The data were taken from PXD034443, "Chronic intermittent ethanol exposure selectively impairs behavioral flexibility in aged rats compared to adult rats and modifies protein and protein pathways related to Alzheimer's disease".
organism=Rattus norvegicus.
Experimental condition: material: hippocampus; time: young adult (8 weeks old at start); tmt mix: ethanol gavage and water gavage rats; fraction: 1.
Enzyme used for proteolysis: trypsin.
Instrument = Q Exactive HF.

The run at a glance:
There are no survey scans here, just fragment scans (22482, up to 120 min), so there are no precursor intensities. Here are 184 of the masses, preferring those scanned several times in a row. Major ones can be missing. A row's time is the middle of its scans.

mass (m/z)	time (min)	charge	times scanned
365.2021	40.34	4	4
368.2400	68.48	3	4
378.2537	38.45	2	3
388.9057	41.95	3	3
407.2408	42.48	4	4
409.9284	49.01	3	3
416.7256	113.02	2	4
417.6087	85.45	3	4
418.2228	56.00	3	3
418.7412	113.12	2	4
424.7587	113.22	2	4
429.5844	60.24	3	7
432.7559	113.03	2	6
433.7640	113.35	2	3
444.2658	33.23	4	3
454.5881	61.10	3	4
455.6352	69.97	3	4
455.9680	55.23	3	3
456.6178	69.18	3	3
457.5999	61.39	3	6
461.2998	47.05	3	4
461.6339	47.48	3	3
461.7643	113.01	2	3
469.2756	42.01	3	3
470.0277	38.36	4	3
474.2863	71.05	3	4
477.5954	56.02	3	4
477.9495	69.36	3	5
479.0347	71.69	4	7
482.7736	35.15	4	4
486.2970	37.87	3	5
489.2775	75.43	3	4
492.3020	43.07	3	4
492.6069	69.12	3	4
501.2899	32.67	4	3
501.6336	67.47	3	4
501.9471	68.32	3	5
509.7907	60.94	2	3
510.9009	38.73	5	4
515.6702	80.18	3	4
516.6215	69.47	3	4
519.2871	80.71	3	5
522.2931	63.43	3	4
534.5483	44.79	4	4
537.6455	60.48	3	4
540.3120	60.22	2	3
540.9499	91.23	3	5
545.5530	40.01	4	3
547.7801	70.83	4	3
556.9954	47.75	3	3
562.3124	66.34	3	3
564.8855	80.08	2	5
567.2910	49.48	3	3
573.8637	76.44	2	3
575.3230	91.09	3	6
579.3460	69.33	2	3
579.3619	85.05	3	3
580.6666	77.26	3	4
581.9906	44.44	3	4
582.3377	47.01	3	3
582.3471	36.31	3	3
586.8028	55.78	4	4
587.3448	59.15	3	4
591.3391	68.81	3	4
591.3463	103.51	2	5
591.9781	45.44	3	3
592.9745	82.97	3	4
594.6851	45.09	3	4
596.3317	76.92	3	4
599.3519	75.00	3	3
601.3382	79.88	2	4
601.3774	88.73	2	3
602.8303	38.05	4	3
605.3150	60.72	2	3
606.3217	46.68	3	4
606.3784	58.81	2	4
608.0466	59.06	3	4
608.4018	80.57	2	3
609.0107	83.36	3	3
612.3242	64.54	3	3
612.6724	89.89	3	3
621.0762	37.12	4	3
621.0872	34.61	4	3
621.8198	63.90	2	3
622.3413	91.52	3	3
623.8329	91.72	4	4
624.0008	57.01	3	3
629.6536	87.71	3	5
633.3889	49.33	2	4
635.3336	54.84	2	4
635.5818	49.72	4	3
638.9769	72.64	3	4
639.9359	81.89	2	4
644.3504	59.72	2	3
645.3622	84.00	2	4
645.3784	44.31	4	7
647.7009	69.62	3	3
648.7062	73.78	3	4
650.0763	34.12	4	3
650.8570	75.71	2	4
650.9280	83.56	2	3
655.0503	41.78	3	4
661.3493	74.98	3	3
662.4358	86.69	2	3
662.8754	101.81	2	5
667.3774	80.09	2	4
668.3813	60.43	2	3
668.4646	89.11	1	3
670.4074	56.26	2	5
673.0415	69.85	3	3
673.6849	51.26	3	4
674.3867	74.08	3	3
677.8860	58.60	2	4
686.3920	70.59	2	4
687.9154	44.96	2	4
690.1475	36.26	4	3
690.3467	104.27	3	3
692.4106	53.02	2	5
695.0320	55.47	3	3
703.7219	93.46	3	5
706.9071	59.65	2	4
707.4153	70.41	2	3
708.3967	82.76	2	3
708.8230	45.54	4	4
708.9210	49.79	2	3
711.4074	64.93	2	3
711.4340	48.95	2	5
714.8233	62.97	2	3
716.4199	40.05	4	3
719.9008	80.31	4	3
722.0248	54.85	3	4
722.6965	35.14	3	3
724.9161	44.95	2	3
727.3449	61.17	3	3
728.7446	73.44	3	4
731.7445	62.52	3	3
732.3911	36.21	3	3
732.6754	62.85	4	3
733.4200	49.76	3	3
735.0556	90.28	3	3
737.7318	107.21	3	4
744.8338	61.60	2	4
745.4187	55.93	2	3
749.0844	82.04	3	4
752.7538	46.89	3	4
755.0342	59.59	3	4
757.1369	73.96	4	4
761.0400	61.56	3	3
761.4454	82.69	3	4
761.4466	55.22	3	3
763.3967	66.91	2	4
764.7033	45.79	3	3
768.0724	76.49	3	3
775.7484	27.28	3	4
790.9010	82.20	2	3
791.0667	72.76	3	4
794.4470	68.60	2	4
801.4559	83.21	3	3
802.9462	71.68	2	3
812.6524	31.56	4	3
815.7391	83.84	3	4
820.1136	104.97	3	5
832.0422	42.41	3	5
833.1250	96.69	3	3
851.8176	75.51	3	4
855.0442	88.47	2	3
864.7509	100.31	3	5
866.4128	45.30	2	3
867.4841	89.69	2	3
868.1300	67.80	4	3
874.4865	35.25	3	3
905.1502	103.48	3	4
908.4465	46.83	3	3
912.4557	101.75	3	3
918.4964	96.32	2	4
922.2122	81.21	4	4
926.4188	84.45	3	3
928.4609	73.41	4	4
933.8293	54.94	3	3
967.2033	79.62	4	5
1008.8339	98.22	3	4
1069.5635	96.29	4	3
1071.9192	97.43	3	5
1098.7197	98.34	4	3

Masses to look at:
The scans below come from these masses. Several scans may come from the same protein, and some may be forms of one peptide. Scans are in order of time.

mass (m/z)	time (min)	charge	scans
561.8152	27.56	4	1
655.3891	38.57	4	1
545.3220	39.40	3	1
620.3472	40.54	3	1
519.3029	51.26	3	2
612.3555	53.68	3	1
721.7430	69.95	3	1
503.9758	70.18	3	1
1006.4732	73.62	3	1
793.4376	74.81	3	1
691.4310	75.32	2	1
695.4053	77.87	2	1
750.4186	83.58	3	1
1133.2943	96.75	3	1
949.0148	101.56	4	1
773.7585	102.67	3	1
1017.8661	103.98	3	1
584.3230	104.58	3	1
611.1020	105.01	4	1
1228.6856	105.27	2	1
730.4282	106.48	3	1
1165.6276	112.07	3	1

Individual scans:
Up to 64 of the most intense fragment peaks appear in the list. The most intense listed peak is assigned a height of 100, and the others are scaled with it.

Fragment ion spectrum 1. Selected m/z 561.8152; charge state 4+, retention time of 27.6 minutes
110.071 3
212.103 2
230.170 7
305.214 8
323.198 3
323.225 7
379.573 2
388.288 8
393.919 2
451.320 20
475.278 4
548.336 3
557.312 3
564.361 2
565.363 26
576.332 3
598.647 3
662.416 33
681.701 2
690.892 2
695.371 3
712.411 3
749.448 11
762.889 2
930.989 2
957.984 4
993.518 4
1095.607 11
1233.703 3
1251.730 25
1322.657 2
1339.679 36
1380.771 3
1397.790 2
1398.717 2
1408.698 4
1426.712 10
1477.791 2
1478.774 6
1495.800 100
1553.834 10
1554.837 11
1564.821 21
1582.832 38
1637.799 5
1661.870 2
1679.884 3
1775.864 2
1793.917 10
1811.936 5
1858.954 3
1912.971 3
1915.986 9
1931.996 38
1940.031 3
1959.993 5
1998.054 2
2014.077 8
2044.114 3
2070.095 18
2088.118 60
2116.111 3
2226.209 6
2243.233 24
Peptide: (+304.21)-K(+304.21)RNEDEDSPNK(+304.21)
Certainty: high, 99%
Ions assigned: 451.320 (y1), 565.363 (y2), 662.416 (y3), 749.448 (y4), 993.518 (y6), 379.573 (b4(3+)), 1251.730 (b5), 1380.771 (b6), 690.892 (b6(2+)), 1495.800 (b7), 1582.832 (b8), 1679.884 (b9), 1793.917 (b10), 598.647 (b10(3+)), 548.336 (y2-NH3), 323.198 (y3-NH3(2+)), 1477.791 (b7-H2O), 1478.774 (b7-NH3), 1564.821 (b8-H2O), 1661.870 (b9-H2O), 1554.837 (a8), 557.312 (p-H2O(4+)), 212.103 (internal PN), 305.214 (whole tag)

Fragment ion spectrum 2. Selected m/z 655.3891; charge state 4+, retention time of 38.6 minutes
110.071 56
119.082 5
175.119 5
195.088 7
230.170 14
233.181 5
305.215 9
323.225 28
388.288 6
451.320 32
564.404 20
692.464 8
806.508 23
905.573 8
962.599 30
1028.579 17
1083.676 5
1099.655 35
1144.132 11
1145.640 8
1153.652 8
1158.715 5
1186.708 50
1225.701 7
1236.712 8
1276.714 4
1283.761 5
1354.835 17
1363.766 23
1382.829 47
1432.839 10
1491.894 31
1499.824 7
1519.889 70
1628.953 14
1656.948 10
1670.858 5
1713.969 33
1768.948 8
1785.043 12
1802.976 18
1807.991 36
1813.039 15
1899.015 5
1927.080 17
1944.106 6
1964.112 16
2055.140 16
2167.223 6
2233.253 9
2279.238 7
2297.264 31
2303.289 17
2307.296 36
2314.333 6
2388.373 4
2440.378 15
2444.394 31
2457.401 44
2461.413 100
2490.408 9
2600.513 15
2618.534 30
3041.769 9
Peptide: (+304.21)-GATYGK(+304.21)PVHHGVNQLK(+304.21)
Certainty: high, 99%
Ions assigned: 451.320 (y1), 564.404 (y2), 692.464 (y3), 806.508 (y4), 905.573 (y5), 962.599 (y6), 1099.655 (y7), 1236.712 (y8), 1432.839 (y10), 1186.708 (b6), 1283.761 (b7), 1382.829 (b8), 1519.889 (b9), 1656.948 (b10), 1713.969 (b11), 1813.039 (b12), 1927.080 (b13), 2055.140 (b14), 1158.715 (a6), 1354.835 (a8), 1491.894 (a9), 1628.953 (a10), 1785.043 (a12), 2618.534 (p), 195.088 (internal HG), 110.071 (imm(H)), 305.215 (whole tag)

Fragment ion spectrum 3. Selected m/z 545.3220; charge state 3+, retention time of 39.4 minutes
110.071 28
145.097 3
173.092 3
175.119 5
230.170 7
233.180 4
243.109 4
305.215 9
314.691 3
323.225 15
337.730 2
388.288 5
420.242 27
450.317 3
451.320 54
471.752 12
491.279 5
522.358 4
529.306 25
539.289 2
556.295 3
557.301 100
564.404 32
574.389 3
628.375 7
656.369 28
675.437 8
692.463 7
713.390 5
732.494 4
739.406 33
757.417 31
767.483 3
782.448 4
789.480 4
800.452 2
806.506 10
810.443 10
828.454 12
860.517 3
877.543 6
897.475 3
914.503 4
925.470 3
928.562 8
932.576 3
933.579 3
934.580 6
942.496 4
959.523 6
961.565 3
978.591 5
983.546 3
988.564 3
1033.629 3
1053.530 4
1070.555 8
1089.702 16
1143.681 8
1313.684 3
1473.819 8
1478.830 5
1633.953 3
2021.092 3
Peptide: (+304.21)-DHVTANQLK(+304.21)
Certainty: high, 99%
Ions assigned: 451.320 (y1), 564.404 (y2), 692.463 (y3), 806.506 (y4), 877.543 (y5), 978.591 (y6), 420.242 (b1), 557.301 (b2), 656.369 (b3), 757.417 (b4), 828.454 (b5), 942.496 (b6), 471.752 (b6(2+)), 1070.555 (b7), 675.437 (y3-NH3), 789.480 (y4-NH3), 860.517 (y5-NH3), 961.565 (y6-NH3), 539.289 (b2-H2O), 739.406 (b4-H2O), 810.443 (b5-H2O), 925.470 (b6-NH3), 1053.530 (b7-NH3), 529.306 (a2), 628.375 (a3), 914.503 (a6), 1633.953 (p), 145.097 (internal TA-CO), 173.092 (internal TA), 243.109 (internal NQ), 110.071 (imm(H)), 305.215 (whole tag)

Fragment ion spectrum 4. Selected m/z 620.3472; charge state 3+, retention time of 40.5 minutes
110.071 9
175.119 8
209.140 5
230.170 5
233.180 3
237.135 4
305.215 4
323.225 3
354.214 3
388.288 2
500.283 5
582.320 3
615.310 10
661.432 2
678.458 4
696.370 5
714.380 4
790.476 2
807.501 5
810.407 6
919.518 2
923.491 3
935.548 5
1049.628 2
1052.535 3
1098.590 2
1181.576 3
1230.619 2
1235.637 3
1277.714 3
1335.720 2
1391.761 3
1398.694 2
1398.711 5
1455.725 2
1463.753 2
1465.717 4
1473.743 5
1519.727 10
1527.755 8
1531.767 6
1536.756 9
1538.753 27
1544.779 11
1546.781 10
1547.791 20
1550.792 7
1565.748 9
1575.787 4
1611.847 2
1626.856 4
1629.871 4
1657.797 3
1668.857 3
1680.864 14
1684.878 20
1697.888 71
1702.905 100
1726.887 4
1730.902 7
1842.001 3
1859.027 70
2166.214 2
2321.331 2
Peptide: (+304.21)-YNNNLEEAK(+304.21)R
Certainty: fairly high, 90%
Ions assigned: 175.119 (y1), 678.458 (y3), 807.501 (y4), 1049.628 (y6), 1277.714 (y8), 1391.761 (y9), 582.320 (b2), 696.370 (b3), 810.407 (b4), 923.491 (b5), 1052.535 (b6), 1181.576 (b7), 661.432 (y3-NH3), 790.476 (y4-NH3), 919.518 (y5-NH3), 1859.027 (p), 305.215 (whole tag)

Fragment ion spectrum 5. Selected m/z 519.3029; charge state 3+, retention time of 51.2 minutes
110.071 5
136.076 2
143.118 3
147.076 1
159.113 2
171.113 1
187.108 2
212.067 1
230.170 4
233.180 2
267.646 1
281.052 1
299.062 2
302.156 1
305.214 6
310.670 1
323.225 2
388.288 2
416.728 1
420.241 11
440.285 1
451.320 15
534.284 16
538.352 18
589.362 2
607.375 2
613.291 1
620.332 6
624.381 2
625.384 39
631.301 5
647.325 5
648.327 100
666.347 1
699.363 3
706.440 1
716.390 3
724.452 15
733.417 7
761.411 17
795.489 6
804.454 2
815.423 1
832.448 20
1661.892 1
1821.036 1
Peptide: (+304.21)-N(+0.98)NNLAVSSK(+304.21)
Certainty: fairly high, 95%
Ions assigned: 451.320 (y1), 538.352 (y2), 625.384 (y3), 724.452 (y4), 795.489 (y5), 420.241 (b1), 534.284 (b2), 648.327 (b3), 761.411 (b4), 832.448 (b5), 607.375 (y3-H2O), 706.440 (y4-H2O), 631.301 (b3-NH3), 815.423 (b5-NH3), 620.332 (a3), 733.417 (a4), 804.454 (a5), 143.118 (internal AV-CO), 159.113 (internal VS-CO), 171.113 (internal AV), 187.108 (internal VS), 305.214 (whole tag)

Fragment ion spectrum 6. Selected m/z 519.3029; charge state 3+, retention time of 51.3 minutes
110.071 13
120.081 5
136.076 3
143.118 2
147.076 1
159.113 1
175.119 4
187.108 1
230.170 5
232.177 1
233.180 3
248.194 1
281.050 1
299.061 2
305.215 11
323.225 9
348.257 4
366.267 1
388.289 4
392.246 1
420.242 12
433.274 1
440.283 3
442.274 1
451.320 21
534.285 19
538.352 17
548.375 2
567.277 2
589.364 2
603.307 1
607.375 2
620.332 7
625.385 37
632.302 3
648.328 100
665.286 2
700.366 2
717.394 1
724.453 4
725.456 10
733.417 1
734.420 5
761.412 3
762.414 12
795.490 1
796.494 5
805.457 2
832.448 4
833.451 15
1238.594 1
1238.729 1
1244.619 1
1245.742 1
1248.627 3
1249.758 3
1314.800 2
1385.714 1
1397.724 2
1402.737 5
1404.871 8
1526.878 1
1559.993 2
The same precursor as scan 5 and at about the same time. The peaks in common include that scan's b3, b4, b5, y1, y2, y3, y4 and y5.
Peptide: (+304.21)-N(+0.98)NNLAVSSK(+304.21)
Certainty: high, 98%
Ions assigned: 451.320 (y1), 538.352 (y2), 625.385 (y3), 724.453 (y4), 795.490 (y5), 420.242 (b1), 534.285 (b2), 648.328 (b3), 761.412 (b4), 832.448 (b5), 607.375 (y3-H2O), 392.246 (a1), 620.332 (a3), 733.417 (a4), 159.113 (internal VS-CO), 187.108 (internal VS), 305.215 (whole tag)

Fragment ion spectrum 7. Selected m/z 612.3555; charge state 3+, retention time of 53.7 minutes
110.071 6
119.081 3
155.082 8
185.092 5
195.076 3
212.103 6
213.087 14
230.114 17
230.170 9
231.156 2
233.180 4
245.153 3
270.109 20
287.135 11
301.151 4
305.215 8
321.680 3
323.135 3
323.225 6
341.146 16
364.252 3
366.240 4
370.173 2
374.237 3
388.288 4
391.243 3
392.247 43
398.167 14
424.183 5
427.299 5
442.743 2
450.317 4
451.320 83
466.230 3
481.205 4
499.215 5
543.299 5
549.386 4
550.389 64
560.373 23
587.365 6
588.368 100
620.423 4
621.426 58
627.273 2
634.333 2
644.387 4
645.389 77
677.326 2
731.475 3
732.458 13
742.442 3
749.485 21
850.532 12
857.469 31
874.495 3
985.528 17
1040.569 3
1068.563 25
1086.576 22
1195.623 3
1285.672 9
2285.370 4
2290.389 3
Peptide: (+304.21)-SPVGPDQTQAVK(+304.21)
Certainty: high, 99%
Ions assigned: 451.320 (y1), 550.389 (y2), 621.426 (y3), 749.485 (y4), 850.532 (y5), 392.247 (b1), 588.368 (b3), 645.389 (b4), 742.442 (b5), 857.469 (b6), 985.528 (b7), 1086.576 (b8), 1285.672 (b10), 731.475 (y4-H2O), 732.458 (y4-NH3), 1068.563 (b8-H2O), 364.252 (a1), 560.373 (a3), 155.082 (internal GP), 185.092 (internal PD-CO), 212.103 (internal QT-H2O), 213.087 (internal PD), 230.114 (internal QT), 270.109 (internal GPD), 301.151 (internal TQA), 341.146 (internal PDQ), 398.167 (internal GPDQ), 466.230 (internal PVGPD), 305.215 (whole tag)

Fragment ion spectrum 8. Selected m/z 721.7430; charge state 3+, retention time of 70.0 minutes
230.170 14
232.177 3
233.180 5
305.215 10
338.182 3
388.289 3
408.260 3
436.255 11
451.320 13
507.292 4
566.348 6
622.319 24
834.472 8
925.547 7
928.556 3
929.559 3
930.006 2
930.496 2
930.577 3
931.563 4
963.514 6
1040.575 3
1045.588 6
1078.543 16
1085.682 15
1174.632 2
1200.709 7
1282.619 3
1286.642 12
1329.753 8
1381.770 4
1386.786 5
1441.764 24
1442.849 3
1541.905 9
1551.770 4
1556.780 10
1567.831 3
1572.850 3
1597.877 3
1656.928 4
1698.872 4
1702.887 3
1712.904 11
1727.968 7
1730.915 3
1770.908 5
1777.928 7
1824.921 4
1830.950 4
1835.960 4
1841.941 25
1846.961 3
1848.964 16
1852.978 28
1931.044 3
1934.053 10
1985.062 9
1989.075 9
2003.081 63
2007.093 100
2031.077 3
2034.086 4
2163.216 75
Peptide: (+304.21)-MADVLEDSK(+304.21)DK(+304.21)
Certainty: high, 99%
Ions assigned: 451.320 (y1), 566.348 (y2), 1085.682 (y4), 1200.709 (y5), 1329.753 (y6), 1541.905 (y8), 1656.928 (y9), 1727.968 (y10), 436.255 (b1), 507.292 (b2), 622.319 (b3), 834.472 (b5), 963.514 (b6), 1078.543 (b7), 1597.877 (b9), 1712.904 (b10), 408.260 (a1), 2163.216 (p), 305.215 (whole tag)

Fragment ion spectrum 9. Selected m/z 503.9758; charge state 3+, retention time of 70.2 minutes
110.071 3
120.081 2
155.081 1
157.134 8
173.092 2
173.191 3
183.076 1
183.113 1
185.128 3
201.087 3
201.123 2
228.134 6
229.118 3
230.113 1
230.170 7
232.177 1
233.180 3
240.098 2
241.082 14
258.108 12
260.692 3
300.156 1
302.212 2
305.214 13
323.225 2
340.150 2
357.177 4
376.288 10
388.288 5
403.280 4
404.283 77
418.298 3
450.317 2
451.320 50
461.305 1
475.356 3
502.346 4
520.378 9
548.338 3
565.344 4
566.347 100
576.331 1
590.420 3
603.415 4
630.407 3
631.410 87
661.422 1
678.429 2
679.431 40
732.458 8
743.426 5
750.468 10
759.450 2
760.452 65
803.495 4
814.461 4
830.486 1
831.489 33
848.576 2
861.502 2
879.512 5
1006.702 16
Peptide: (+304.21)-VVQEALDK(+304.21)
Certainty: high, 99%
Ions assigned: 451.320 (y1), 566.347 (y2), 679.431 (y3), 750.468 (y4), 879.512 (y5), 404.283 (b1), 631.410 (b3), 760.452 (b4), 831.489 (b5), 548.338 (y2-H2O), 661.422 (y3-H2O), 732.458 (y4-H2O), 861.502 (y5-H2O), 743.426 (b4-NH3), 814.461 (b5-NH3), 376.288 (a1), 475.356 (a2), 603.415 (a3), 803.495 (a5), 157.134 (internal AL-CO), 173.092 (internal EA-CO), 183.076 (internal EA-H2O), 185.128 (internal AL), 201.087 (internal EA), 201.123 (internal LD-CO), 228.134 (internal VQ), 229.118 (internal LD), 230.113 (internal QE-CO), 240.098 (internal QE-H2O), 258.108 (internal QE), 300.156 (internal ALD), 357.177 (internal VQE), 305.214 (whole tag)

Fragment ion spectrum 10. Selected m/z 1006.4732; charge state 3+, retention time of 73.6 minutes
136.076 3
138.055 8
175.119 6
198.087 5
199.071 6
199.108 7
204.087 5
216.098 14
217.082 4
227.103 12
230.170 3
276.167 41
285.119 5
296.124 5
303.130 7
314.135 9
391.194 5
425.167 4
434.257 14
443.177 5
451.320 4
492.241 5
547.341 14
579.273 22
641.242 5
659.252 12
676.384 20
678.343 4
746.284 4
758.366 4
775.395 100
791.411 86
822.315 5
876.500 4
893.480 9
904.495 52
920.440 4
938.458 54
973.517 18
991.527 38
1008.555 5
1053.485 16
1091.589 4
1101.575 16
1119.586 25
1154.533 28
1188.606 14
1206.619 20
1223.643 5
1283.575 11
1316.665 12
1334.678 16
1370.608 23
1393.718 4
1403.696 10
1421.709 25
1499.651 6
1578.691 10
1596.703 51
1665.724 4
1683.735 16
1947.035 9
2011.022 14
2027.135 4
Peptide: (+304.21)-EIEDLSQSQSPESETDYPVSTDTR
Certainty: high, 99%
Ions assigned: 175.119 (y1), 276.167 (y2), 391.194 (y3), 492.241 (y4), 579.273 (y5), 678.343 (y6), 775.395 (y7), 938.458 (y8), 1053.485 (y9), 1154.533 (y10), 1283.575 (y11), 1370.608 (y12), 1499.651 (y13), 1596.703 (y14), 1683.735 (y15), 434.257 (b1), 547.341 (b2), 676.384 (b3), 791.411 (b4), 904.495 (b5), 991.527 (b6), 1119.586 (b7), 1206.619 (b8), 1334.678 (b9), 1421.709 (b10), 758.366 (y7-NH3), 920.440 (y8-H2O), 1578.691 (y14-H2O), 1665.724 (y15-H2O), 973.517 (b6-H2O), 1101.575 (b7-H2O), 1188.606 (b8-H2O), 1316.665 (b9-H2O), 1403.696 (b10-H2O), 876.500 (a5), 1091.589 (a7), 1393.718 (a10), 198.087 (internal SQ-H2O), 199.071 (internal ES-H2O), 199.108 (internal PE-CO), 216.098 (internal SQ), 217.082 (internal ES), 227.103 (internal PE), 285.119 (internal SQS-H2O), 296.124 (internal SPE-H2O), 303.130 (internal SQS), 314.135 (internal SPE), 443.177 (internal PESE), 659.252 (internal PESETD), 136.076 (imm(Y))

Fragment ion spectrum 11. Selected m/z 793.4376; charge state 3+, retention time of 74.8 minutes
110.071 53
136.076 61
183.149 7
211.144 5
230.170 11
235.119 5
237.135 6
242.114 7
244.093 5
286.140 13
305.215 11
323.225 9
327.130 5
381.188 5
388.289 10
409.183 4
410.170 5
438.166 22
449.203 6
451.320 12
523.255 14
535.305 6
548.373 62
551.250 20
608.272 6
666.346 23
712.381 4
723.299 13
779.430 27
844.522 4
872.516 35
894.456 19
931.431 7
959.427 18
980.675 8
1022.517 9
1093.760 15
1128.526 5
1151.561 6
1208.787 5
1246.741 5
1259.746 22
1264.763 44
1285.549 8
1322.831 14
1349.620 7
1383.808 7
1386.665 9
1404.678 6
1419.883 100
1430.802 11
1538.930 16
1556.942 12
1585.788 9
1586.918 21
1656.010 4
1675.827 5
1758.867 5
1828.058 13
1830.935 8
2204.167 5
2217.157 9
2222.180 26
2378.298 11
Peptide: (+304.21)-T(+79.97)LEGPENC(+57.02)LK(+304.21)PK(+304.21)
Certainty: fairly high, 90%
Ions assigned: 451.320 (y1), 548.373 (y2), 980.675 (y3), 1093.760 (y4), 1285.549 (b8), 1830.935 (b10), 2378.298 (p), 305.215 (whole tag)

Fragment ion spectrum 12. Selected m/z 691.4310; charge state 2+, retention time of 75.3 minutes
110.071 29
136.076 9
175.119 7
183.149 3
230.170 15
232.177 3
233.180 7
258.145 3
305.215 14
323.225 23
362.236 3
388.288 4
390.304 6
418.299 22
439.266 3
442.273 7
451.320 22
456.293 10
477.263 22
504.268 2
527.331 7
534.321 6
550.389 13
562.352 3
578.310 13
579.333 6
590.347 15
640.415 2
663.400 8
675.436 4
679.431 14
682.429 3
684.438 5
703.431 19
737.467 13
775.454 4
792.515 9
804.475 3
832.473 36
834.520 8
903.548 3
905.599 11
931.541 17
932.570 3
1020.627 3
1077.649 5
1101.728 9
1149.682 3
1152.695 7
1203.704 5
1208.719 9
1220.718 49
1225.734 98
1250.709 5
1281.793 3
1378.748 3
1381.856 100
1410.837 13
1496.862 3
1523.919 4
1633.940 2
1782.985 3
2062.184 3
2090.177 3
Peptide: (+304.21)-GDLLEVK(+304.21)
Certainty: high, 99%
Ions assigned: 451.320 (y1), 550.389 (y2), 679.431 (y3), 792.515 (y4), 905.599 (y5), 1020.627 (y6), 362.236 (b1), 477.263 (b2), 590.347 (b3), 703.431 (b4), 832.473 (b5), 931.541 (b6), 562.352 (a3), 675.436 (a4), 804.475 (a5), 903.548 (a6), 682.429 (p-H2O(2+)), 1381.856 (p), 305.215 (whole tag)

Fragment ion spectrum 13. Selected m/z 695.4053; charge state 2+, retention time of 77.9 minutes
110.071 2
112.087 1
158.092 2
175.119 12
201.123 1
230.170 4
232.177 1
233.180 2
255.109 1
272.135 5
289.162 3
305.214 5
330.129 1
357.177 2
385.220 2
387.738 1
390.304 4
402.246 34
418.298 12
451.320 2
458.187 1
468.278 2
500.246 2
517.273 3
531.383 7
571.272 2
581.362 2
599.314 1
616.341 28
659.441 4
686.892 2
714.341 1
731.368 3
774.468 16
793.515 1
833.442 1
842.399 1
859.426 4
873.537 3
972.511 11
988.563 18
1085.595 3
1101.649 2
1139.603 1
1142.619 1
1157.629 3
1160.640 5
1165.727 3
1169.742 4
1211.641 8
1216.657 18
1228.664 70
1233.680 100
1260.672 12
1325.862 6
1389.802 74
Peptide: (+304.21)-LLQDVDINR
Certainty: high, 99%
Ions assigned: 175.119 (y1), 289.162 (y2), 402.246 (y3), 517.273 (y4), 616.341 (y5), 731.368 (y6), 859.426 (y7), 972.511 (y8), 418.298 (b1), 531.383 (b2), 659.441 (b3), 774.468 (b4), 873.537 (b5), 988.563 (b6), 1101.649 (b7), 158.092 (y1-NH3), 272.135 (y2-NH3), 385.220 (y3-NH3), 500.246 (y4-NH3), 599.314 (y5-NH3), 714.341 (y6-NH3), 842.399 (y7-NH3), 390.304 (a1), 686.892 (p-NH3(2+)), 1389.802 (p), 330.129 (internal DVD), 357.177 (internal LQD), 458.187 (internal QDVD), 112.087 (imm(R-NH3)), 305.214 (whole tag)

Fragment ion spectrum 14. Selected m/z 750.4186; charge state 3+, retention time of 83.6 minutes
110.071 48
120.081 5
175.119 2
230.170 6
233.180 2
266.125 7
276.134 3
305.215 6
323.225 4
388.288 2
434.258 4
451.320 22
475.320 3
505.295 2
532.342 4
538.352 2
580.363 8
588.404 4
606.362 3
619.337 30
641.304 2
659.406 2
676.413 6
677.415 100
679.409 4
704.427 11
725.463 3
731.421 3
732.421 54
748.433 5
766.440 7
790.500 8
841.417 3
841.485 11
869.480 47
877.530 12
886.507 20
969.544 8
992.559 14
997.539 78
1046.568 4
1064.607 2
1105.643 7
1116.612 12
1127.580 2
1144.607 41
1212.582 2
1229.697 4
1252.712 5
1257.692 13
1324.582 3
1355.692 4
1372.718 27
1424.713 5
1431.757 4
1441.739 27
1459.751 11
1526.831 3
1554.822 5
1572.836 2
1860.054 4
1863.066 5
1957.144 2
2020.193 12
Peptide: (+304.21)-EANIHQFIDSLPEK(+304.21)
Certainty: high, 99%
Ions assigned: 451.320 (y1), 580.363 (y2), 677.415 (y3), 790.500 (y4), 877.530 (y5), 992.559 (y6), 1105.643 (y7), 1252.712 (y8), 434.258 (b1), 505.295 (b2), 619.337 (b3), 732.421 (b4), 869.480 (b5), 997.539 (b6), 1144.607 (b7), 1257.692 (b8), 1372.718 (b9), 1459.751 (b10), 1572.836 (b11), 659.406 (y3-H2O), 1127.580 (b7-NH3), 1355.692 (b9-NH3), 1441.739 (b10-H2O), 1554.822 (b11-H2O), 704.427 (a4), 841.485 (a5), 969.544 (a6), 1116.612 (a7), 1229.697 (a8), 1431.757 (a10), 266.125 (internal HQ), 276.134 (internal QF), 110.071 (imm(H)), 120.081 (imm(F)), 305.215 (whole tag)

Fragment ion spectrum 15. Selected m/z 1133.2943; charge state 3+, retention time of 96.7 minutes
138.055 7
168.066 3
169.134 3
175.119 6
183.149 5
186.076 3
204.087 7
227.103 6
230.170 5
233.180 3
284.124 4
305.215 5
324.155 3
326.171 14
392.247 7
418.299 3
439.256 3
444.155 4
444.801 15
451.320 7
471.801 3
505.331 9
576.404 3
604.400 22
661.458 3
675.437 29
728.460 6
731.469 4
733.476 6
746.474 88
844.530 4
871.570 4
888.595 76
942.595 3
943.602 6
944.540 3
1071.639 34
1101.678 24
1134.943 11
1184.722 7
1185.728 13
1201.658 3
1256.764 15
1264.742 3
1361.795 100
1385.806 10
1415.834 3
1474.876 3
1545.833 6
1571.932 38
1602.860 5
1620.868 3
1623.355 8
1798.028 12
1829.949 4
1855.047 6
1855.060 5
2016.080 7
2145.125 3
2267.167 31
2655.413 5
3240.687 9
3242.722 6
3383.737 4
Peptide: (+304.21)-SLVAAPVEIAEC(+57.02)GPEPIPYPDPALK(+304.21)R
Certainty: fairly high, 90%
Ions assigned: 175.119 (y1), 888.595 (y5), 444.801 (y5(2+)), 392.247 (b1), 505.331 (b2), 604.400 (b3), 675.437 (b4), 746.474 (b5), 942.595 (b7), 1071.639 (b8), 1184.722 (b9), 871.570 (y5-NH3), 728.460 (b5-H2O), 576.404 (a3), 227.103 (internal PE), 284.124 (internal GPE), 324.155 (internal PEP), 326.171 (internal PVE), 439.256 (internal PVEI), 444.155 (internal EC(+57.02)GP), 305.215 (whole tag)

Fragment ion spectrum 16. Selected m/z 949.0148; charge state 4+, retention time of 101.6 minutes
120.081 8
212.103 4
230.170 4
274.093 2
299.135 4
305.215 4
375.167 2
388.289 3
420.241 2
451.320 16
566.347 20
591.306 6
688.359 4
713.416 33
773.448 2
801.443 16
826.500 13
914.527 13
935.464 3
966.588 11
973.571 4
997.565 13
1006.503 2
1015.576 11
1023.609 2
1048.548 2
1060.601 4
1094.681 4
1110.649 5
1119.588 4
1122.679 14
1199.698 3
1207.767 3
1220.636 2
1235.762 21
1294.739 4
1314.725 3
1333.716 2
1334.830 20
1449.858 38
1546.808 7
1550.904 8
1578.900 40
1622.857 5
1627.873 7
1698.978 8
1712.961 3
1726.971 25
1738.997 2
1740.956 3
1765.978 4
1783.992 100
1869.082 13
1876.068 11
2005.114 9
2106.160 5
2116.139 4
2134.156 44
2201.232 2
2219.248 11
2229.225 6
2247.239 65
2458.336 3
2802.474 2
Peptide: (+304.21)-DNGPLITLADEK(+304.21)EELPNSSTSFLFDK(+304.21)
Certainty: high, 99%
Ions assigned: 451.320 (y1), 566.347 (y2), 713.416 (y3), 826.500 (y4), 973.571 (y5), 1060.601 (y6), 1546.808 (y11), 420.241 (b1), 591.306 (b3), 688.359 (b4), 801.443 (b5), 914.527 (b6), 1015.576 (b7), 1199.698 (b9), 1314.725 (b10), 1876.068 (b12), 2005.114 (b13), 2134.156 (b14), 2247.239 (b15), 2458.336 (b17), 997.565 (b7-H2O), 1110.649 (b8-H2O), 2116.139 (b14-H2O), 2229.225 (b15-H2O), 2802.474 (b21-H2O), 773.448 (a5), 2106.160 (a14), 2219.248 (a15), 212.103 (internal PN), 299.135 (internal PNS), 120.081 (imm(F)), 305.215 (whole tag)

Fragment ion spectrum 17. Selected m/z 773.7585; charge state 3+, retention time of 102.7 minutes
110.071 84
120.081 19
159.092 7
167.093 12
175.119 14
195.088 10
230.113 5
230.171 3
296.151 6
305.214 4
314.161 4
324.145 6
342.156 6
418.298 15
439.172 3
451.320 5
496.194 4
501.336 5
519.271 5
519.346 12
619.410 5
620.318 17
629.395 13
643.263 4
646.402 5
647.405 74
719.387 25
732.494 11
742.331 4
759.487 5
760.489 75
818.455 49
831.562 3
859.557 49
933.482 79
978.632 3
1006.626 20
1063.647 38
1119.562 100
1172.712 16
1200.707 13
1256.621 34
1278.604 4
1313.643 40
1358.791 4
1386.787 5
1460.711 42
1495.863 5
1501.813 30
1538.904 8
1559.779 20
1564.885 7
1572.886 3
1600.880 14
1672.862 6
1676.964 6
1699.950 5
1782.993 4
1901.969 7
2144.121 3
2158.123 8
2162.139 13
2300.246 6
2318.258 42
Peptide: (+304.21)-LTQIVFGHWDVVTC(+57.02)LAR
Certainty: high, 99%
Ions assigned: 175.119 (y1), 519.271 (y4), 620.318 (y5), 719.387 (y6), 818.455 (y7), 933.482 (y8), 1119.562 (y9), 1256.621 (y10), 1313.643 (y11), 1460.711 (y12), 1559.779 (y13), 1672.862 (y14), 1901.969 (y16), 418.298 (b1), 519.346 (b2), 647.405 (b3), 760.489 (b4), 859.557 (b5), 1006.626 (b6), 1063.647 (b7), 1200.707 (b8), 1386.787 (b9), 1501.813 (b10), 1600.880 (b11), 1699.950 (b12), 501.336 (b2-H2O), 629.395 (b3-H2O), 1782.993 (b13-H2O), 619.410 (a3), 732.494 (a4), 831.562 (a5), 978.632 (a6), 1172.712 (a8), 1358.791 (a9), 1572.886 (a11), 167.093 (internal GH-CO), 195.088 (internal GH), 230.113 (internal TQ), 296.151 (internal HW-CO), 324.145 (internal HW), 342.156 (internal FGH), 439.172 (internal HWD), 496.194 (internal GHWD), 110.071 (imm(H)), 120.081 (imm(F)), 159.092 (imm(W)), 305.214 (whole tag)

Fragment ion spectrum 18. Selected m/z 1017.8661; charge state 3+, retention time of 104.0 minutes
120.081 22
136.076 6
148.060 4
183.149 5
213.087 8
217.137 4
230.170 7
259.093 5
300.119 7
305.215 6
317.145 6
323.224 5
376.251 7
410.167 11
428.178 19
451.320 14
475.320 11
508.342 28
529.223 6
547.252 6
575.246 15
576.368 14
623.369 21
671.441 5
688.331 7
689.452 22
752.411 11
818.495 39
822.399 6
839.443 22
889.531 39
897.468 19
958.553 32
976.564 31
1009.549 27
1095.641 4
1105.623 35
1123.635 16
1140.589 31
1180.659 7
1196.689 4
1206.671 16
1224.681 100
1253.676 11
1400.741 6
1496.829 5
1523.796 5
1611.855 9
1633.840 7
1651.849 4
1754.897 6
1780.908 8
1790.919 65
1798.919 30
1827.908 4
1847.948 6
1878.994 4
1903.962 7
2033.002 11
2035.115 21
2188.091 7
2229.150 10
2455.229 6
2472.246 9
Peptide: (+304.21)-AVTLEASFTPDSQFIMIGSEDGK(+304.21)
Certainty: high, 99%
Ions assigned: 451.320 (y1), 508.342 (y2), 623.369 (y3), 752.411 (y4), 839.443 (y5), 1009.549 (y7), 1140.589 (y8), 1253.676 (y9), 1400.741 (y10), 1827.908 (y14), 376.251 (b1), 475.320 (b2), 576.368 (b3), 689.452 (b4), 818.495 (b5), 889.531 (b6), 976.564 (b7), 1123.635 (b8), 1224.681 (b9), 1523.796 (b12), 1651.849 (b13), 1798.919 (b14), 671.441 (b4-H2O), 958.553 (b7-H2O), 1105.623 (b8-H2O), 1206.671 (b9-H2O), 1633.840 (b13-H2O), 1780.908 (b14-H2O), 1095.641 (a8), 1196.689 (a9), 213.087 (internal PD), 300.119 (internal PDS), 428.178 (internal PDSQ), 575.246 (internal PDSQF), 688.331 (internal PDSQFI), 120.081 (imm(F)), 305.215 (whole tag)

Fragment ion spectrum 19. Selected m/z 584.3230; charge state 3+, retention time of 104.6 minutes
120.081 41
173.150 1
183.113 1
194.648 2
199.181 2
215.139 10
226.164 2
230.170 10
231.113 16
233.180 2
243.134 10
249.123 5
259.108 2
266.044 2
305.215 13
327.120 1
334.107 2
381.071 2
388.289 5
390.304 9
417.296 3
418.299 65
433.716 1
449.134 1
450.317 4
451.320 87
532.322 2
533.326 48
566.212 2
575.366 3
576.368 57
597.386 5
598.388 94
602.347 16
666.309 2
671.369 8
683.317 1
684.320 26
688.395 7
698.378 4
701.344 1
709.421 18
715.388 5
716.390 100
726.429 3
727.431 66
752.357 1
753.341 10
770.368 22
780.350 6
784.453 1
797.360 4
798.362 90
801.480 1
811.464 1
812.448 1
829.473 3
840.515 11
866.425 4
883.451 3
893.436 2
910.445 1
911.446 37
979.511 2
Peptide: (+304.21)-IDC(+47.98)NLLEFK(+304.21)
Certainty: fairly high, 90%
Ions assigned: 451.320 (y1), 226.164 (y1(2+)), 598.388 (y2), 727.431 (y3), 840.515 (y4), 418.299 (b1), 533.326 (b2), 684.320 (b3), 798.362 (b4), 911.446 (b5), 709.421 (y3-H2O), 666.309 (b3-H2O), 780.350 (b4-H2O), 893.436 (b5-H2O), 390.304 (a1), 770.368 (a4), 883.451 (a5), 215.139 (internal LE-CO), 243.134 (internal LE), 266.044 (internal C(+47.98)N), 381.071 (internal DC(+47.98)N), 120.081 (imm(F)), 305.215 (whole tag)

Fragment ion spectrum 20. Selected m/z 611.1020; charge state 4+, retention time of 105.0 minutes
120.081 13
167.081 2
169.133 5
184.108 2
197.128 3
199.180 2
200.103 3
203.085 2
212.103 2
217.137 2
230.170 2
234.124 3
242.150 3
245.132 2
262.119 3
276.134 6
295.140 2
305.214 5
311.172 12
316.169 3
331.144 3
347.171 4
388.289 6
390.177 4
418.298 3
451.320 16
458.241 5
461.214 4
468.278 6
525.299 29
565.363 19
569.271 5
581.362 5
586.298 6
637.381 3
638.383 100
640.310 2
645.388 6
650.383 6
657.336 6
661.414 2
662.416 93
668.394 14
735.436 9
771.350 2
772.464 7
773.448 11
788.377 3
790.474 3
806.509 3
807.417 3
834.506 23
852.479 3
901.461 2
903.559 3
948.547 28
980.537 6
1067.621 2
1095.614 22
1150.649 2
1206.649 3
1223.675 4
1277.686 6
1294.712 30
Peptide: (+304.21)-YGLPVNFQAMLLQPNK(+304.21)
Certainty: high, 99%
Ions assigned: 451.320 (y1), 565.363 (y2), 662.416 (y3), 790.474 (y4), 903.559 (y5), 468.278 (b1), 525.299 (b2), 638.383 (b3), 735.436 (b4), 834.506 (b5), 948.547 (b6), 1095.614 (b7), 1223.675 (b8), 1294.712 (b9), 645.388 (y3-NH3), 772.464 (y4-H2O), 773.448 (y4-NH3), 1206.649 (b8-NH3), 1277.686 (b9-NH3), 806.509 (a5), 1067.621 (a7), 169.133 (internal PV-CO), 184.108 (internal PN-CO), 197.128 (internal PV), 200.103 (internal QA), 203.085 (internal AM), 212.103 (internal PN), 217.137 (internal ML-CO), 234.124 (internal NF-CO), 242.150 (internal LQ), 245.132 (internal ML), 262.119 (internal NF), 276.134 (internal FQ), 311.172 (internal PVN), 316.169 (internal AML), 331.144 (internal QAM), 347.171 (internal FQA), 390.177 (internal NFQ), 458.241 (internal PVNF), 461.214 (internal NFQA), 586.298 (internal PVNFQ), 657.336 (internal PVNFQA), 120.081 (imm(F)), 305.214 (whole tag)

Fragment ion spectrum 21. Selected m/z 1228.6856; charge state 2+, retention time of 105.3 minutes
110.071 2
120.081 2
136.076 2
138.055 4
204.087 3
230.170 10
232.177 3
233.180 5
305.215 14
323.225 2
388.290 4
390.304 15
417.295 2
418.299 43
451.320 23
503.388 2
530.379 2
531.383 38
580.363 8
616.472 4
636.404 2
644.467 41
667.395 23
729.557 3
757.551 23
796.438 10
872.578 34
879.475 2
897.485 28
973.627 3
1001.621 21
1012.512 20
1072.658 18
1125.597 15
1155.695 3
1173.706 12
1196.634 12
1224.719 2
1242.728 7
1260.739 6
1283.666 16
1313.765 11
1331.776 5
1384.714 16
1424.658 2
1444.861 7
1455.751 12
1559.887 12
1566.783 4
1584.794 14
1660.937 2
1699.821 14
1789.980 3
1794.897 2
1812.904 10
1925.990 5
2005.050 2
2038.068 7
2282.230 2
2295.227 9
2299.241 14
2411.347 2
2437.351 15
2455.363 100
Peptide: (+304.21)-ILLLDEATSALDTESEK(+304.21)
Certainty: high, 99%
Ions assigned: 451.320 (y1), 580.363 (y2), 667.395 (y3), 796.438 (y4), 897.485 (y5), 1012.512 (y6), 1125.597 (y7), 1196.634 (y8), 1283.666 (y9), 1384.714 (y10), 1455.751 (y11), 1584.794 (y12), 1699.821 (y13), 1812.904 (y14), 1925.990 (y15), 418.299 (b1), 531.383 (b2), 644.467 (b3), 757.551 (b4), 872.578 (b5), 1001.621 (b6), 1072.658 (b7), 1173.706 (b8), 1260.739 (b9), 1331.776 (b10), 1444.861 (b11), 1559.887 (b12), 1660.937 (b13), 1789.980 (b14), 879.475 (y5-H2O), 1566.783 (y12-H2O), 1794.897 (y14-H2O), 1155.695 (b8-H2O), 1242.728 (b9-H2O), 1313.765 (b10-H2O), 390.304 (a1), 503.388 (a2), 616.472 (a3), 729.557 (a4), 973.627 (a6), 305.215 (whole tag)

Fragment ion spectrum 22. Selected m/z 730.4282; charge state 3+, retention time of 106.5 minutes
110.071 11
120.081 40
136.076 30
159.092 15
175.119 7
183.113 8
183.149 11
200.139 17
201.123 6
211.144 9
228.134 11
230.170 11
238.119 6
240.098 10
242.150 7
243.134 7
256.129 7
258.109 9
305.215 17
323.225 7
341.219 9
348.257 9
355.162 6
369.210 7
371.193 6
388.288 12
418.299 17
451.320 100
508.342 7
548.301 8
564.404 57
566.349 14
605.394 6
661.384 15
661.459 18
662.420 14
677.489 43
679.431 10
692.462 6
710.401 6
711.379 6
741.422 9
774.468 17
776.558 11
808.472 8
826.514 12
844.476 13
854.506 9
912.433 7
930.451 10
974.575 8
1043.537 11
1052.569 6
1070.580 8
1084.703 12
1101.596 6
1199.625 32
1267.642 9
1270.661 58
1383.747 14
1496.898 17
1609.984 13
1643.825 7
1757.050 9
Peptide: NLQTSTEVGLIEQVLLK(+304.21)
Certainty: fairly high, 90%
Ions assigned: 451.320 (y1), 564.404 (y2), 677.489 (y3), 776.558 (y4), 228.134 (b2), 930.451 (b9), 1043.537 (b10), 1267.642 (b12-H2O), 200.139 (a2), 341.219 (internal QVL), 371.193 (internal IEQ), 305.215 (whole tag)

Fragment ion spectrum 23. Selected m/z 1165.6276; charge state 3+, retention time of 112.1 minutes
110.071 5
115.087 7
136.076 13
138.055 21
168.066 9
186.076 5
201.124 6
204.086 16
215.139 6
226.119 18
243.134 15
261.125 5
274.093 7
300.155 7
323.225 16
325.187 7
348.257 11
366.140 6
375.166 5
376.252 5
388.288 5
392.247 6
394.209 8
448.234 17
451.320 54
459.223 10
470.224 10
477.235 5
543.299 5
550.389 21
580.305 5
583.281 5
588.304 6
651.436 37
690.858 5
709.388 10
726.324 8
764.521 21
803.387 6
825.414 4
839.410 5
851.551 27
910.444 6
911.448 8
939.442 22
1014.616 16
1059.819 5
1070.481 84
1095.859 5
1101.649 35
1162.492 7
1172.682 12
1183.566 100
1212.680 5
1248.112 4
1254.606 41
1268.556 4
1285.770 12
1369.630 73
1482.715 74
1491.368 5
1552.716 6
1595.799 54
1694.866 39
Peptide: (+304.21)-M(+15.99)SAVDDMIADLLVDMLGVLASYSITVK(+304.21)
Certainty: high, 98%
Ions assigned: 451.320 (y1), 550.389 (y2), 651.436 (y3), 764.521 (y4), 851.551 (y5), 1014.616 (y6), 1101.649 (y7), 1172.682 (y8), 1285.770 (y9), 709.388 (b4), 939.442 (b6), 1070.481 (b7), 1183.566 (b8), 1254.606 (b9), 1369.630 (b10), 1482.715 (b11), 1595.799 (b12), 1694.866 (b13), 911.448 (a6), 201.124 (internal SI), 215.139 (internal IT), 300.155 (internal IAD), 136.076 (imm(Y))

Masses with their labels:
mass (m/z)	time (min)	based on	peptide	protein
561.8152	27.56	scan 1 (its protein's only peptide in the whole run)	(+304.21)-K(+304.21)RNEDEDSPNK(+304.21)	Rpl31 (rests on one peptide)
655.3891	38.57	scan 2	(+304.21)-GATYGK(+304.21)PVHHGVNQLK(+304.21)	Rpl15
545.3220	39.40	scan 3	(+304.21)-DHVTANQLK(+304.21)	Nbea
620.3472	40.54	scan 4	(+304.21)-YNNNLEEAK(+304.21)R	Abcb1a
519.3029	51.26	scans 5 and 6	(+304.21)-N(+0.98)NNLAVSSK(+304.21)	Atp6v1c1
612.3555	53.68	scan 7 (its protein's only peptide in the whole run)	(+304.21)-SPVGPDQTQAVK(+304.21)	Plcxd2 (rests on one peptide)
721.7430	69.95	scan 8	(+304.21)-MADVLEDSK(+304.21)DK(+304.21)	Atp6v1c1
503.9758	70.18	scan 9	(+304.21)-VVQEALDK(+304.21)	Abcb1a (or a close relative)
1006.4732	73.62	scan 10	(+304.21)-EIEDLSQSQSPESETDYPVSTDTR	Nbea
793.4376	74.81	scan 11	(+304.21)-T(+79.97)LEGPENC(+57.02)LK(+304.21)PK(+304.21)	a variant or close relative of Nbea
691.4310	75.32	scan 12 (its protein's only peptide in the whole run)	(+304.21)-GDLLEVK(+304.21)	Naa25 (rests on one peptide)
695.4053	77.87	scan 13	(+304.21)-LLQDVDINR	Nbea
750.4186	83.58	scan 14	(+304.21)-EANIHQFIDSLPEK(+304.21)	Abcb1a
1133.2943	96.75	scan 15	(+304.21)-SLVAAPVEIAEC(+57.02)GPEPIPYPDPALK(+304.21)R	Nbea
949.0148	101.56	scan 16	(+304.21)-DNGPLITLADEK(+304.21)EELPNSSTSFLFDK(+304.21)	Nbea
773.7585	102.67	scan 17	(+304.21)-LTQIVFGHWDVVTC(+57.02)LAR	Nbea
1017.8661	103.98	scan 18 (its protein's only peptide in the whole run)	(+304.21)-AVTLEASFTPDSQFIMIGSEDGK(+304.21)	Wdr82 (rests on one peptide)
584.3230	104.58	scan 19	(+304.21)-IDC(+47.98)NLLEFK(+304.21)	Atp6v1c1
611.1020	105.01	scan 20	(+304.21)-YGLPVNFQAMLLQPNK(+304.21)	Atp6v1c1
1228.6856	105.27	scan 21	(+304.21)-ILLLDEATSALDTESEK(+304.21)	Abcb1a (or a close relative)
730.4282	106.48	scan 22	NLQTSTEVGLIEQVLLK(+304.21)	Nbea
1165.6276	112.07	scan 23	(+304.21)-M(+15.99)SAVDDMIADLLVDMLGVLASYSITVK(+304.21)	Nbea

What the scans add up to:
- Scans 3, 10, 11, 13, 15, 16, 17, 22 and 23: 9 peptides of Neurobeachin (Nbea, A0A8I6AP41) or of its close relatives.
- Scans 4, 9, 14 and 21: 4 peptides of P-type phospholipid transporter (Abcb1a, A0A9K3Y745). These scans cover residues 269-278, 1143-1156 and 1188-1212 of its 1272 residues. 2 of the peptides could also come from a close relative.
- Scans 5, 6, 8, 19 and 20: 4 peptides of V-type proton ATPase subunit C 1 (Atp6v1c1, Q5FVI6). These scans cover residues 29-37, 76-86, 310-325 and 374-382 of its 382 residues.